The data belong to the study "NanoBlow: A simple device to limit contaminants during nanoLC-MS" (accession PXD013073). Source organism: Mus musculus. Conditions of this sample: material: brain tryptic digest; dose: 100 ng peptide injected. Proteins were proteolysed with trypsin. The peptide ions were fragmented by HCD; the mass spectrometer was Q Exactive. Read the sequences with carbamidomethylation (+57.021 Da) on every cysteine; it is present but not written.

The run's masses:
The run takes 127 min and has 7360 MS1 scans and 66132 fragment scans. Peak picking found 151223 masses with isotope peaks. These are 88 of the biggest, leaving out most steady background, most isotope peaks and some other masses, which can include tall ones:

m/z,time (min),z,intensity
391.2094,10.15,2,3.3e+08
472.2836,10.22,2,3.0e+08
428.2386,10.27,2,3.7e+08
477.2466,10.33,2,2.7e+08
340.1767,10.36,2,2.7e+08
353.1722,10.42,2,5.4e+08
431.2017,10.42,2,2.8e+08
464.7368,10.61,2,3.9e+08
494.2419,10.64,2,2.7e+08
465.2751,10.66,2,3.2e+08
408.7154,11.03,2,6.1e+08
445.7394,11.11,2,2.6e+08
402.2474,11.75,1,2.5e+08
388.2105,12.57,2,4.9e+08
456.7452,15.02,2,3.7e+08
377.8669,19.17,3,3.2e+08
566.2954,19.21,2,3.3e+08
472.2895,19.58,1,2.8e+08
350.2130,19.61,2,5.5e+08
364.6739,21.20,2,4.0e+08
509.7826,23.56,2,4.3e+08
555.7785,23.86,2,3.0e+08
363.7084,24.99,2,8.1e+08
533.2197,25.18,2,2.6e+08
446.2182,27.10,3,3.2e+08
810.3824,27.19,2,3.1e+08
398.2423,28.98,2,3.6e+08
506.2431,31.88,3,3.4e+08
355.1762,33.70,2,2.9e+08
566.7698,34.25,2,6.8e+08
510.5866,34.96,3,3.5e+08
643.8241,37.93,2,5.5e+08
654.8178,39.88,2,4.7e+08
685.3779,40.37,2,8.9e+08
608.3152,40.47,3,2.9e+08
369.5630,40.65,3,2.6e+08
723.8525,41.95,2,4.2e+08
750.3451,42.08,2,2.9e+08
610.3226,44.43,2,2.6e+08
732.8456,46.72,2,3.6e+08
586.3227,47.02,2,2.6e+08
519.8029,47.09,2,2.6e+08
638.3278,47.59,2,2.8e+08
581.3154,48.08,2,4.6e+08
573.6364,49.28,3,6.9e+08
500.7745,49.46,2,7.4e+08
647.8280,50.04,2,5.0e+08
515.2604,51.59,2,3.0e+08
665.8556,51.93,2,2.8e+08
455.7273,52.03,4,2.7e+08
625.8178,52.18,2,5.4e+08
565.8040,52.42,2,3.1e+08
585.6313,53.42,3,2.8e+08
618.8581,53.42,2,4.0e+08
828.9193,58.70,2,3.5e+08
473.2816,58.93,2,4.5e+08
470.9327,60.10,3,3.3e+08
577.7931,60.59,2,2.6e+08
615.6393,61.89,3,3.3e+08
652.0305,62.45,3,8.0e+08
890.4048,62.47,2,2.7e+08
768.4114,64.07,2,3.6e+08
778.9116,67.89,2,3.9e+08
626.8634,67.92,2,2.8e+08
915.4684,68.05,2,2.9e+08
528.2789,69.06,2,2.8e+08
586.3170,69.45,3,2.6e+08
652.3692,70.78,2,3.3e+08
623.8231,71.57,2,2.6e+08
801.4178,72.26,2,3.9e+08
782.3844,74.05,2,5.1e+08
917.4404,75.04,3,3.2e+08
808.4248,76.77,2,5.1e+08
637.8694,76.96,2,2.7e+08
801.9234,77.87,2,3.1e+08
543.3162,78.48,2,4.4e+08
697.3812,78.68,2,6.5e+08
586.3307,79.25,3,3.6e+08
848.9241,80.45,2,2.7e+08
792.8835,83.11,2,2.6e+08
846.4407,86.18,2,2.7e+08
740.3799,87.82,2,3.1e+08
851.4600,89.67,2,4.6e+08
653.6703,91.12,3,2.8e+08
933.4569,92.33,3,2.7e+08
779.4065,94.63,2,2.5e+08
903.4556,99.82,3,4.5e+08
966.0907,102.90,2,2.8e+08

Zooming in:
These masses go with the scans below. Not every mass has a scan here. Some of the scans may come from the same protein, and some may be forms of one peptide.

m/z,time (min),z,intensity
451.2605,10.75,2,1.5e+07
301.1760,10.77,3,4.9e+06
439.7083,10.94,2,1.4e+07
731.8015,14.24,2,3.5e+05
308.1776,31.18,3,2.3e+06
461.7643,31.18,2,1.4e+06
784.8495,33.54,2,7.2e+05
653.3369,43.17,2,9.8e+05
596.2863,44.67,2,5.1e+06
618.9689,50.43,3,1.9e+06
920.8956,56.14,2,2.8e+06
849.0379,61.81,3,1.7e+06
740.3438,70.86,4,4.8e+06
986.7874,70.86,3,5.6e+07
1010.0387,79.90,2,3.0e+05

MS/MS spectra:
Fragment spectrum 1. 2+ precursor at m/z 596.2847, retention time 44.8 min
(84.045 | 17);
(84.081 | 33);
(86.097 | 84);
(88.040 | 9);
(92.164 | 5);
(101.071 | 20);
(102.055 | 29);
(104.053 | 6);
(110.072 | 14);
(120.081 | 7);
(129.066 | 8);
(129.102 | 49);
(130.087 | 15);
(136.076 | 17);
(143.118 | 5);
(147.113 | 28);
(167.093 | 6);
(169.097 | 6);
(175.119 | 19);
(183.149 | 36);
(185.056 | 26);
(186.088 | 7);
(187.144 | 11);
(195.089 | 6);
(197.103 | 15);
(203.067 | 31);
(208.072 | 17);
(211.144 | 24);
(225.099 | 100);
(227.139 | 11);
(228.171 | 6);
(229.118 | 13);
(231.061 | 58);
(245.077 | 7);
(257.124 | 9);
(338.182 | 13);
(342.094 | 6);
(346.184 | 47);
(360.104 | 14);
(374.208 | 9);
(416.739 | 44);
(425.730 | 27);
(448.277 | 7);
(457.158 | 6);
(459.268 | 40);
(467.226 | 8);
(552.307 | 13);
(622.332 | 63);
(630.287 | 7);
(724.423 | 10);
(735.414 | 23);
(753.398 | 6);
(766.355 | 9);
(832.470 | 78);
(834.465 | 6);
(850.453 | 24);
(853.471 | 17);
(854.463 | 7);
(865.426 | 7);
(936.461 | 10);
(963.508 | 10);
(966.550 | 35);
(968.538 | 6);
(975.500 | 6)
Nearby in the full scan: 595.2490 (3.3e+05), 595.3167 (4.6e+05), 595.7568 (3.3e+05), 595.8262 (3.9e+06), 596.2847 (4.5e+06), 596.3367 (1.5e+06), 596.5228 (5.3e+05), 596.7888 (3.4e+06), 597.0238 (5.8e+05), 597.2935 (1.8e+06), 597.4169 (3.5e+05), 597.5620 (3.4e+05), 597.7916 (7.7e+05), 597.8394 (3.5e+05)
Interpretation: DDEPLYIGNR
Posterior probability: 0.99
Source protein: Neurofascin (Nfasc, Q810U3)
Peak annotations: 175.12 [y1]; 346.18 [y3]; 459.27 [y4]; 622.33 [y5]; 735.41 [y6]; 832.47 [y7]; 416.74 [y7²⁺]; 231.06 [b2]; 360.10 [b3]; 457.16 [b4]; 342.09 [b3-H2O]; 88.04 [a1]; 203.07 [a2]; 183.15 [internal PL-CO]; 211.14 [internal PL]; 245.08 [internal DE]; 374.21 [internal PLY]; 84.05 [E-H2O immonium]; 86.10 [L/I immonium]; 102.06 [E immonium]; 136.08 [Y immonium]
Probably co-isolated: SHLEYLSTLK/2 at m/z 595.83, with 147.11 [y1]; 225.10 [b2]; 338.18 [b3]; 448.28 [y4]; 467.23 [b4]; 630.29 [b5]; 724.42 [y6]; 853.47 [y7]; 966.55 [y8]

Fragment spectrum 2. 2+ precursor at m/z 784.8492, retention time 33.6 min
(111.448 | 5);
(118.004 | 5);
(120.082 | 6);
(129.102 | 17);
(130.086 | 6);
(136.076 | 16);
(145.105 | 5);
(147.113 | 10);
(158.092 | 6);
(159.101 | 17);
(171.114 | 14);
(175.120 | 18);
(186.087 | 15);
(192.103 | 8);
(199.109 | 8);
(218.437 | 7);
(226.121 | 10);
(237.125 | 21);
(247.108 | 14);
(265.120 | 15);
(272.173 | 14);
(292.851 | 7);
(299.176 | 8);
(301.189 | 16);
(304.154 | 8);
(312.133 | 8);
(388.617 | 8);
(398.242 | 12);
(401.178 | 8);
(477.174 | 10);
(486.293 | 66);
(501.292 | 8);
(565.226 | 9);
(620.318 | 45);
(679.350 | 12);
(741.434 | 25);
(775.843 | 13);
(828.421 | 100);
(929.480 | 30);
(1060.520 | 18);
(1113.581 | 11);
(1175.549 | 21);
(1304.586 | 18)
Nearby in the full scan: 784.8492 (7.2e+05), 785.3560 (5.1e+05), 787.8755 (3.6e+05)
Interpretation: YTEDMTPTEQTPR
Posterior probability: 0.99
Source protein: Prickle-like protein 2 (Prickle2, Q80Y24)
Peak annotations: 175.12 [y1]; 272.17 [y2]; 828.42 [y7]; 929.48 [y8]; 1060.52 [y9]; 1175.55 [y10]; 1304.59 [y11]; 265.12 [b2]; 158.09 [y1-NH3]; 247.11 [b2-H2O]; 237.13 [a2]; 775.84 [p-H2O²⁺]; 171.11 [internal TP-CO]; 199.11 [internal TP]; 136.08 [Y immonium]

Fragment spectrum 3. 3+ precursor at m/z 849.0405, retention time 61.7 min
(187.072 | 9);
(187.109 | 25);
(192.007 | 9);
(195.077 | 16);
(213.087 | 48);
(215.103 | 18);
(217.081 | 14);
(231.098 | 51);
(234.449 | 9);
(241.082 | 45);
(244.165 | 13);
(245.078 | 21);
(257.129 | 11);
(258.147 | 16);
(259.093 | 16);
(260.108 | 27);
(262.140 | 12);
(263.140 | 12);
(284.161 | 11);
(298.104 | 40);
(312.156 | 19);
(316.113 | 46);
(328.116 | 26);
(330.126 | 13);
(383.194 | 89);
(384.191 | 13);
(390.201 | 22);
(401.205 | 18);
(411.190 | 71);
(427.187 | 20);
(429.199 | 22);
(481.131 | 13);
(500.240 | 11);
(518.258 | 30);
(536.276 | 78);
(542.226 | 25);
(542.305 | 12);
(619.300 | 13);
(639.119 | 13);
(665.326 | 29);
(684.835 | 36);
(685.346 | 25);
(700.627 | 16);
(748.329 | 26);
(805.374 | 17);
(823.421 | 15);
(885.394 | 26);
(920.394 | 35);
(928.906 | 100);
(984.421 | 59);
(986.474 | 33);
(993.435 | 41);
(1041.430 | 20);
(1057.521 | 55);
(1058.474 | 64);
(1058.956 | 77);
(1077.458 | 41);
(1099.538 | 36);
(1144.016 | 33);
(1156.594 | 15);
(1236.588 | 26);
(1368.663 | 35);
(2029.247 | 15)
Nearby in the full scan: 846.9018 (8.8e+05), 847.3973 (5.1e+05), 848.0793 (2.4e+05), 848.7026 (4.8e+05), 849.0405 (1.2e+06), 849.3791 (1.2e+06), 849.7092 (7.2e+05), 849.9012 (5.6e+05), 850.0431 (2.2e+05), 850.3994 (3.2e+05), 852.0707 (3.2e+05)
Interpretation: EEGLMQ[Deamidated]SCNQMHASYLFQQDK
Posterior probability: 0.75
Alternatives: EEGLMQSCNQMHASYLFQQDK at M+1 0.25
Either deamidation, or the instrument picked a heavier isotope.
Source protein: Glutamate decarboxylase 2 (Gad2, P48320)
Peak annotations (best match): 262.14 [y2]; 390.20 [y3]; 518.26 [y4]; 665.33 [y5]; 1099.54 [y9]; 1236.59 [y10]; 805.37 [y13²⁺]; 885.39 [y14²⁺]; 928.91 [y15²⁺]; 993.44 [y16²⁺]; 1058.96 [y17²⁺]; 1144.02 [y19²⁺]; 259.09 [b2]; 316.11 [b3]; 429.20 [b4]; 500.24 [y4-H2O]; 920.39 [y15-NH3²⁺]; 984.42 [y16-H2O²⁺]; 241.08 [b2-H2O]; 298.10 [b3-H2O]; 411.19 [b4-H2O]; 542.23 [b5-H2O]; 231.10 [a2]; 401.21 [a4]; 187.07 [internal EG]; 217.08 [internal Q[Deamidated]S]; 260.11 [internal QM]

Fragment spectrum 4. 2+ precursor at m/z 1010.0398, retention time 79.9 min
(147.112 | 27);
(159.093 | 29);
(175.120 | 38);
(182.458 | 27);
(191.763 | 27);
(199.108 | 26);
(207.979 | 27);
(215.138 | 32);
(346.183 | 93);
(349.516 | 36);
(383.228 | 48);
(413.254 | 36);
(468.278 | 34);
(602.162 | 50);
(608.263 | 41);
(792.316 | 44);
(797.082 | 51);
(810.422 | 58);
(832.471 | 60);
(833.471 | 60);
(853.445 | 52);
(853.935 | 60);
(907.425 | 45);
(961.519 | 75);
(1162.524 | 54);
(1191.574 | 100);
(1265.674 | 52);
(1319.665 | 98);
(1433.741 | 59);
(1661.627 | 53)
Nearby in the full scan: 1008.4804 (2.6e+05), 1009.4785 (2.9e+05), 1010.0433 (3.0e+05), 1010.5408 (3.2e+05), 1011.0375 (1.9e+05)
Relative to scan 1, this peptide measures about 827.51 Da heavier. The peaks in common include scan 1's y1, y3 and y7.
Interpretation: LTVSWLKDDEPLYIGNR
Posterior probability: 0.99
Source protein: Neurofascin (Nfasc, Q810U3)
Peak annotations: 175.12 [y1]; 346.18 [y3]; 832.47 [y7]; 961.52 [y8]; 1191.57 [y10]; 1319.67 [y11]; 853.45 [y14²⁺]; 215.14 [b2]; 383.23 [b4-H2O]; 159.09 [W immonium]; 833.47 [y7 isotope]

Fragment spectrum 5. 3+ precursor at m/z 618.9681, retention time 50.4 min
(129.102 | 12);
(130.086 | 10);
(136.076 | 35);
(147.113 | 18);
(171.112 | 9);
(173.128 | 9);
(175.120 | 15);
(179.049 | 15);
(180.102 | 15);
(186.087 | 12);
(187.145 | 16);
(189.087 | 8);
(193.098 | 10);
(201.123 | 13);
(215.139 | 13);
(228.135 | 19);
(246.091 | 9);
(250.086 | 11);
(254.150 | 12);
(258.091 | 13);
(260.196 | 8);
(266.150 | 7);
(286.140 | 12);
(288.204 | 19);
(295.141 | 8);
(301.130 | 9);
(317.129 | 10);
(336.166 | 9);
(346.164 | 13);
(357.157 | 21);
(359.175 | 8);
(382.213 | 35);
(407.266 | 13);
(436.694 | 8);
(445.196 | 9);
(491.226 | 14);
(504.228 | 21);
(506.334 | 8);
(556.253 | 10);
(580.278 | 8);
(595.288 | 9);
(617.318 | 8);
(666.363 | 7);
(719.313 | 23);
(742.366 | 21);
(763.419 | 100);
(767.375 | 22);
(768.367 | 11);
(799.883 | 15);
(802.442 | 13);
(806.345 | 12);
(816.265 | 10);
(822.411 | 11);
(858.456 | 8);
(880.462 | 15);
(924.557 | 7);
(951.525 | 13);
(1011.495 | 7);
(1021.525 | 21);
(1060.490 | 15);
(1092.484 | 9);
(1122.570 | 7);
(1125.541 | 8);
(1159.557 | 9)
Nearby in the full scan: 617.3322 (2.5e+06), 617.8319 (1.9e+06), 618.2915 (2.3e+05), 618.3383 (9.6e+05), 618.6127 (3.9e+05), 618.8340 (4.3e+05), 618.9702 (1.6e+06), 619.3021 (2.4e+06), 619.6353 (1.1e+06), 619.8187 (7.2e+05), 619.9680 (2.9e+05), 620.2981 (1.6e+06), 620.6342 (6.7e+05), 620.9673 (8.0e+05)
Interpretation: PTHYGYSTGQPCVFIK
Posterior probability: 0.99
Source protein: Sodium/potassium-transporting ATPase subunit beta-2 (Atp1b2, P14231)
Peak annotations: 147.11 [y1]; 260.20 [y2]; 407.27 [y3]; 506.33 [y4]; 666.36 [y5]; 763.42 [y6]; 382.21 [y6²⁺]; 336.17 [b3]; 556.25 [b5]; 719.31 [b6]; 806.35 [b7]; 1092.48 [b10]; 129.10 [y1-H2O]; 130.09 [y1-NH3]; 445.20 [b8-H2O²⁺]; 171.11 [a2]; 357.16 [internal PCV]; 504.23 [internal PCVF]; 136.08 [Y immonium]

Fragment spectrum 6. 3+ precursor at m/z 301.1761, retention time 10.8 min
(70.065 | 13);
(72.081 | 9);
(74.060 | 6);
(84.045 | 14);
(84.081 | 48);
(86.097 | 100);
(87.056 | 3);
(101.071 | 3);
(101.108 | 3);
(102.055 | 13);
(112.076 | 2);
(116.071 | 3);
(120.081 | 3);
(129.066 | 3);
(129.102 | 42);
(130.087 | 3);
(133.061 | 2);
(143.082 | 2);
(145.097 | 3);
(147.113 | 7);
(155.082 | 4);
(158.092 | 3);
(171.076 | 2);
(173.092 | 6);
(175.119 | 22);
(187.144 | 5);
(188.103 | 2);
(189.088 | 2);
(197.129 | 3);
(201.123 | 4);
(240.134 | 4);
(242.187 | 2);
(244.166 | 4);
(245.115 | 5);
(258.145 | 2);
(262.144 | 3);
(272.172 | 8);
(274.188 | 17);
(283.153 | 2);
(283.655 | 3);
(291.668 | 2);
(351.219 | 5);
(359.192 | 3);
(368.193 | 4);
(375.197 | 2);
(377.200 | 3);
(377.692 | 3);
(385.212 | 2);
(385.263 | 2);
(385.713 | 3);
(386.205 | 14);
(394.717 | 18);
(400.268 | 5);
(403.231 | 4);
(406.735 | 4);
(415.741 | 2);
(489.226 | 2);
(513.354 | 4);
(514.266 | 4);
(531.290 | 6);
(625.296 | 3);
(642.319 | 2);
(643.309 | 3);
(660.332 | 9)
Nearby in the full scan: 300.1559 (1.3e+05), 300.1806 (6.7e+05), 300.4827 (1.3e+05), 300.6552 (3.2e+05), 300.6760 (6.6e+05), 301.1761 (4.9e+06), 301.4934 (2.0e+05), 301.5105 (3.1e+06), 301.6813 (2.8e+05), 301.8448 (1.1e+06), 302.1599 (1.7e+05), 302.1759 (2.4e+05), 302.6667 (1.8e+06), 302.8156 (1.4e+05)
Interpretation: AESTIKPR
Posterior probability: 0.90
Alternatives: LKEQEVR 0.05
The evidence is split between these peptides.
Source protein: MICOS complex subunit Mic25 (Chchd6, Q91VN4)
Peak annotations (best match): 175.12 [y1]; 272.17 [y2]; 400.27 [y3]; 513.35 [y4]; 351.22 [y6²⁺]; 415.74 [y7²⁺]; 158.09 [y1-NH3]; 406.74 [y7-H2O²⁺]; 173.09 [a2]; 70.07 [P immonium]; 74.06 [T immonium]; 84.05 [E-H2O immonium]; 84.08 [K-NH3 immonium]; 86.10 [L/I immonium]; 101.11 [K immonium]; 102.06 [E immonium]

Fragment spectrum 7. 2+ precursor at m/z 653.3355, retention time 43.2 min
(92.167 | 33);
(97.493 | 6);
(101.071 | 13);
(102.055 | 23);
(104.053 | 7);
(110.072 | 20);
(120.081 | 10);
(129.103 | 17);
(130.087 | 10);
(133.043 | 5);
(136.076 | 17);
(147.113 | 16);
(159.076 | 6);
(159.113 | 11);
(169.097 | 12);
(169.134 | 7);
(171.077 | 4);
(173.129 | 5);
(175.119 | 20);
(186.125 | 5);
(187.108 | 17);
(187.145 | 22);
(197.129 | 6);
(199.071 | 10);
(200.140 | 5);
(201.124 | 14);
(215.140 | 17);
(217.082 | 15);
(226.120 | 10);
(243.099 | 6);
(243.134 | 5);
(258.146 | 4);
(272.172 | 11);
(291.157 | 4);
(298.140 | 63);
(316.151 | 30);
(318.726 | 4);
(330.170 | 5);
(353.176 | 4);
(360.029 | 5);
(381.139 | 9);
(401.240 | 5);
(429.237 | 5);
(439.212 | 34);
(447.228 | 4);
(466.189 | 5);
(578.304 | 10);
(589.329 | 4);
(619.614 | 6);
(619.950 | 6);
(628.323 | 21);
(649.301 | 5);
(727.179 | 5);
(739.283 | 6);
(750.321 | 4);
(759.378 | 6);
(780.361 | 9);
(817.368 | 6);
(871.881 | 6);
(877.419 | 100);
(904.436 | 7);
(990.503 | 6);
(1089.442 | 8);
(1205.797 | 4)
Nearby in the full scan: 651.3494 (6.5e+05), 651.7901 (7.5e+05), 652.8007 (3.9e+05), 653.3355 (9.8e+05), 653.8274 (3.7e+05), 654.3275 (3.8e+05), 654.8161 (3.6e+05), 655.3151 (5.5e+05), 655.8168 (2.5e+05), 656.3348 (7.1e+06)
Interpretation: VSELPSDFQQR
Posterior probability: 0.90
Source protein: Brain-enriched guanylate kinase-associated protein (Begain, Q68EF6)
Peak annotations: 175.12 [y1]; 578.30 [y4]; 780.36 [y6]; 877.42 [y7]; 439.21 [y7²⁺]; 990.50 [y8]; 187.11 [b2]; 316.15 [b3]; 429.24 [b4]; 169.10 [b2-H2O]; 298.14 [b3-H2O]; 159.11 [a2]; 401.24 [a4]; 199.07 [internal SE-H2O]; 215.14 [internal EL-CO]; 217.08 [internal SE]; 243.13 [internal EL]; 101.07 [Q immonium]; 102.06 [E immonium]; 120.08 [F immonium]

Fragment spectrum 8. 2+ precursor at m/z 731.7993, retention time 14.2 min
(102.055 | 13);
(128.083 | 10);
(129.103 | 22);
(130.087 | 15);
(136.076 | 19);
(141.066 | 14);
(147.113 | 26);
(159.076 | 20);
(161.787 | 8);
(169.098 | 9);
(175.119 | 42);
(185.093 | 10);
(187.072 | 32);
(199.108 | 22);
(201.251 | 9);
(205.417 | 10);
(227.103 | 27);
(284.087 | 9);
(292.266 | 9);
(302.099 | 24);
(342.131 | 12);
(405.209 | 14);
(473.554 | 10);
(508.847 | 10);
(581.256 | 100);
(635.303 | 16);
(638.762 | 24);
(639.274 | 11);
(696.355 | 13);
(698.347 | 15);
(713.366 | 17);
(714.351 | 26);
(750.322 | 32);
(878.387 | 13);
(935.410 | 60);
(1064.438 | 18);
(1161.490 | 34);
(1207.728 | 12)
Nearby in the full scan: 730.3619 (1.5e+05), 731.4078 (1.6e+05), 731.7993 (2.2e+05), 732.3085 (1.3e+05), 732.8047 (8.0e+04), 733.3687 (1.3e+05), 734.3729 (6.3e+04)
Interpretation: GEDPEGQDTETER
Posterior probability: 0.99
Source protein: Voltage-dependent calcium channel beta subunit-associated regulatory protein (Cbarp, Q66L44)
Peak annotations: 175.12 [y1]; 405.21 [y3]; 635.30 [y5]; 750.32 [y6]; 878.39 [y7]; 935.41 [y8]; 1064.44 [y9]; 1161.49 [y10]; 581.26 [y10²⁺]; 638.76 [y11²⁺]; 187.07 [b2]; 302.10 [b3]; 284.09 [b3-H2O]; 159.08 [a2]; 199.11 [internal PE-CO]; 227.10 [internal PE]; 342.13 [internal EDP]; 102.06 [E immonium]

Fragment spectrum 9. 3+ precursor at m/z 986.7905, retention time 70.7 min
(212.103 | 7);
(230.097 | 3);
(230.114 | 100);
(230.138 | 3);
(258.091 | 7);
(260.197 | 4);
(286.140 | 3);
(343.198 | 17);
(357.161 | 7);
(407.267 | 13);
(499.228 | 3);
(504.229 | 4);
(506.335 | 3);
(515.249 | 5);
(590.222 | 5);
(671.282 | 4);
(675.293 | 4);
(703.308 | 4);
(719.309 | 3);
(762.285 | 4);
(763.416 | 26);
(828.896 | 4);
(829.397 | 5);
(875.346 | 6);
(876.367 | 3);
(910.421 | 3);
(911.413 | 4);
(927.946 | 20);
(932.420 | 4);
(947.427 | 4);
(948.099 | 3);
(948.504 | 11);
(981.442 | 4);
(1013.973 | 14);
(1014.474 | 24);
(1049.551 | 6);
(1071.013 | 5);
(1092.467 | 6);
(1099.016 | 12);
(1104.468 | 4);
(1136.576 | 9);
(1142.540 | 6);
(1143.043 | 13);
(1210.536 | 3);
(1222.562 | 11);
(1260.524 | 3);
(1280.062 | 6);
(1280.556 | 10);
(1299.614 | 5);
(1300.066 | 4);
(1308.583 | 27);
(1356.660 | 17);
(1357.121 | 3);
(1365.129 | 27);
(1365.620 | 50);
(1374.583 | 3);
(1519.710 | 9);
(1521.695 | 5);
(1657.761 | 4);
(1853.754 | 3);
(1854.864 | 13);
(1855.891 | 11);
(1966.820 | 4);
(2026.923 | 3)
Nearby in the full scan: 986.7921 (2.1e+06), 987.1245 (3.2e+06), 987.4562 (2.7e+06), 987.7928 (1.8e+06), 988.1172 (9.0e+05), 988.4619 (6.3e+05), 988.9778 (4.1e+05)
Against scan 5, the neutral mass is about 1103.47 Da heavier. Recurring here: scan 5's y2, y3, y4 and y6.
Interpretation: TQLGDCSGIGDPTHYGYSTGQPCVFIK
Posterior probability: 0.99
Source protein: Sodium/potassium-transporting ATPase subunit beta-2 (Atp1b2, P14231)
Peak annotations: 260.20 [y2]; 407.27 [y3]; 506.34 [y4]; 763.42 [y6]; 948.50 [y8]; 1049.55 [y9]; 1136.58 [y10]; 1356.66 [y12]; 1519.71 [y13]; 828.90 [y14²⁺]; 1854.86 [y16]; 927.95 [y16²⁺]; 2026.92 [y18]; 1013.97 [y18²⁺]; 1099.02 [y20²⁺]; 1142.54 [y21²⁺]; 1222.56 [y22²⁺]; 1280.06 [y23²⁺]; 1308.58 [y24²⁺]; 1365.13 [y25²⁺]; 910.42 [y25³⁺]; 230.11 [b2]; 343.20 [b3]; 515.25 [b5]; 932.42 [b9]; 1104.47 [b11]; 1300.07 [y24-NH3²⁺]; 212.10 [b2-H2O]; 230.10 [internal PC-CO]; 258.09 [internal PC]; 286.14 [internal LGD]; 357.16 [internal PCV]; 499.23 [internal PTHY]; 504.23 [internal PCVF]; 829.40 [y14²⁺ isotope]; 1014.47 [y18²⁺ isotope]; 1143.04 [y21²⁺ isotope]; 1280.56 [y23²⁺ isotope]; 1365.62 [y25²⁺ isotope]

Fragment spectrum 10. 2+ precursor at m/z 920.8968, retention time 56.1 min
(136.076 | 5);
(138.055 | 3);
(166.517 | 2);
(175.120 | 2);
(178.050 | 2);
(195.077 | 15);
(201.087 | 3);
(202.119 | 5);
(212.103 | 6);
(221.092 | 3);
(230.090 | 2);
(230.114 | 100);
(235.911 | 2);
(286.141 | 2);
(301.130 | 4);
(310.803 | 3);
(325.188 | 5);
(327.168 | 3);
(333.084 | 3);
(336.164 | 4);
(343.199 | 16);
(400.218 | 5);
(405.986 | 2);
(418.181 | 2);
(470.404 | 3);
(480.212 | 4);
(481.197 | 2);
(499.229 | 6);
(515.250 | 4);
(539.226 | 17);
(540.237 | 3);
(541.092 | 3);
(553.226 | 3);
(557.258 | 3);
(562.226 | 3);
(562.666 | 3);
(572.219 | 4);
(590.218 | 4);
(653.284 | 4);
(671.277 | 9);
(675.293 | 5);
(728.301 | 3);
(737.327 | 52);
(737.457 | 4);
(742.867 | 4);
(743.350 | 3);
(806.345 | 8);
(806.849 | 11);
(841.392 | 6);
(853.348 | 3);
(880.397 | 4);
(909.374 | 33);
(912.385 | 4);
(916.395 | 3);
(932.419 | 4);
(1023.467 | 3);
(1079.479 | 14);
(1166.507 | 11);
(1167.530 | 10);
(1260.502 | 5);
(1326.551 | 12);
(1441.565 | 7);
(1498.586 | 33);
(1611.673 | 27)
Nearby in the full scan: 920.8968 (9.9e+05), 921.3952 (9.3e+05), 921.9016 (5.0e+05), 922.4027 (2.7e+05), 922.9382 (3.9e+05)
Compared with scan 9, this peptide measures about 1117.57 Da lighter. Shared peaks include scan 9's b2, b3, b5 and b9. Moved by the same mass, divided by the ion's charge: scan 9's y20²⁺ to 540.24 (y10²⁺ here), y25²⁺ to 806.35 (y15²⁺ here).
Interpretation: TQLGDCSGIGDPTHYGY
Posterior probability: 0.99
Source protein: Sodium/potassium-transporting ATPase subunit beta-2 (Atp1b2, P14231)
Peak annotations: 539.23 [y4]; 737.33 [y6]; 909.37 [y8]; 1079.48 [y10]; 540.24 [y10²⁺]; 1166.51 [y11]; 1326.55 [y12]; 1441.57 [y13]; 1498.59 [y14]; 1611.67 [y15]; 806.35 [y15²⁺]; 230.11 [b2]; 343.20 [b3]; 400.22 [b4]; 515.25 [b5]; 932.42 [b9]; 221.09 [y2-H2O]; 212.10 [b2-H2O]; 325.19 [b3-H2O]; 202.12 [a2]; 912.39 [p-NH3²⁺]; 286.14 [internal LGD]; 301.13 [internal HY]; 333.08 [internal GDC]; 336.16 [internal PTH]; 499.23 [internal PTHY]; 136.08 [Y immonium]; 806.85 [y15²⁺ isotope]

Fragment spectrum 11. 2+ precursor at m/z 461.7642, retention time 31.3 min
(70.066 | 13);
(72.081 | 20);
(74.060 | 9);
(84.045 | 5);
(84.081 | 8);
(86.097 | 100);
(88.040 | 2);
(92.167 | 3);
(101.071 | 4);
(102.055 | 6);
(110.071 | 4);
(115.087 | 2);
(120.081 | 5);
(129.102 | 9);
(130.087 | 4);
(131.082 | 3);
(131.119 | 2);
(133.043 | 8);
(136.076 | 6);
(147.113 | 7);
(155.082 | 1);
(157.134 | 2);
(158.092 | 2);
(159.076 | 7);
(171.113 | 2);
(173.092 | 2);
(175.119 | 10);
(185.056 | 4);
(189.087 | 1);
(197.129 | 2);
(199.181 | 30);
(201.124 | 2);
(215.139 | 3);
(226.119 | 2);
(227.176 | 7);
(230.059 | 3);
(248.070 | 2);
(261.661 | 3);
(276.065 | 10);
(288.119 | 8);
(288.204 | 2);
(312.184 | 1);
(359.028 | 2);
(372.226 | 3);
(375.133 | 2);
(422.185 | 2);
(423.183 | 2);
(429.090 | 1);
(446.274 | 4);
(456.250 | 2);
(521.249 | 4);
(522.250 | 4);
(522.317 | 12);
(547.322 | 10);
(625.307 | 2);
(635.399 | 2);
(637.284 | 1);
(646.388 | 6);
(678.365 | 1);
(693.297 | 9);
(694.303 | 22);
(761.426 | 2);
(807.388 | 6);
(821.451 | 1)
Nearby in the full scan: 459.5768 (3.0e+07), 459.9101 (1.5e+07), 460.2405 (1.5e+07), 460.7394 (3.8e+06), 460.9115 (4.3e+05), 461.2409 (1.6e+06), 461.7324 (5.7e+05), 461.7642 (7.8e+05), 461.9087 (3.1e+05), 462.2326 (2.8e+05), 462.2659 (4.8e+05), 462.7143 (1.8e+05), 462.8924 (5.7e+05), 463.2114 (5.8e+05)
Interpretation: TGELPHLR
Posterior probability: 0.99
Source protein: Unconventional myosin-Va (Myo5a, Q99104)
Peak annotations: 175.12 [y1]; 288.20 [y2]; 522.32 [y4]; 261.66 [y4²⁺]; 635.40 [y5]; 159.08 [b2]; 288.12 [b3]; 158.09 [y1-NH3]; 74.06 [a1]; 131.08 [a2]; 70.07 [P immonium]; 84.05 [E-H2O immonium]; 86.10 [L/I immonium]; 102.06 [E immonium]; 110.07 [H immonium]

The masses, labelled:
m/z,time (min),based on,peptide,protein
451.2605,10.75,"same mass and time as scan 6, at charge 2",AESTIKPR,Chchd6
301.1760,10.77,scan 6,AESTIKPR,Chchd6
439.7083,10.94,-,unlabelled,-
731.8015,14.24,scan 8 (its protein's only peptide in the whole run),GEDPEGQDTETER,Cbarp (rests on one peptide)
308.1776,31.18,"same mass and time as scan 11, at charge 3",TGELPHLR,Myo5a
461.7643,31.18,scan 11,TGELPHLR,Myo5a
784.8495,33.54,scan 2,YTEDMTPTEQTPR,Prickle2
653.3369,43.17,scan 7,VSELPSDFQQR,Begain
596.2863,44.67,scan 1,DDEPLYIGNR,Nfasc
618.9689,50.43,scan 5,PTHYGYSTGQPCVFIK,Atp1b2
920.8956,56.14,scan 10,TQLGDCSGIGDPTHYGY,Atp1b2
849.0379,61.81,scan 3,EEGLMQ[Deamidated]SCNQMHASYLFQQDK (uncertain),Gad2
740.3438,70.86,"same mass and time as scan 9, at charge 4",TQLGDCSGIGDPTHYGYSTGQPCVFIK,Atp1b2
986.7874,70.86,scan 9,TQLGDCSGIGDPTHYGYSTGQPCVFIK,Atp1b2
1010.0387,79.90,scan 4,LTVSWLKDDEPLYIGNR,Nfasc

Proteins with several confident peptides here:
- Scans 1 and 4: 2 peptides of Neurofascin (Nfasc, Q810U3). These scans cover residues 553-569 of its 1240 residues.
- Scans 5, 9 and 10: 3 peptides of Sodium/potassium-transporting ATPase subunit beta-2 (Atp1b2, P14231). These scans cover residues 155-181 of its 290 residues.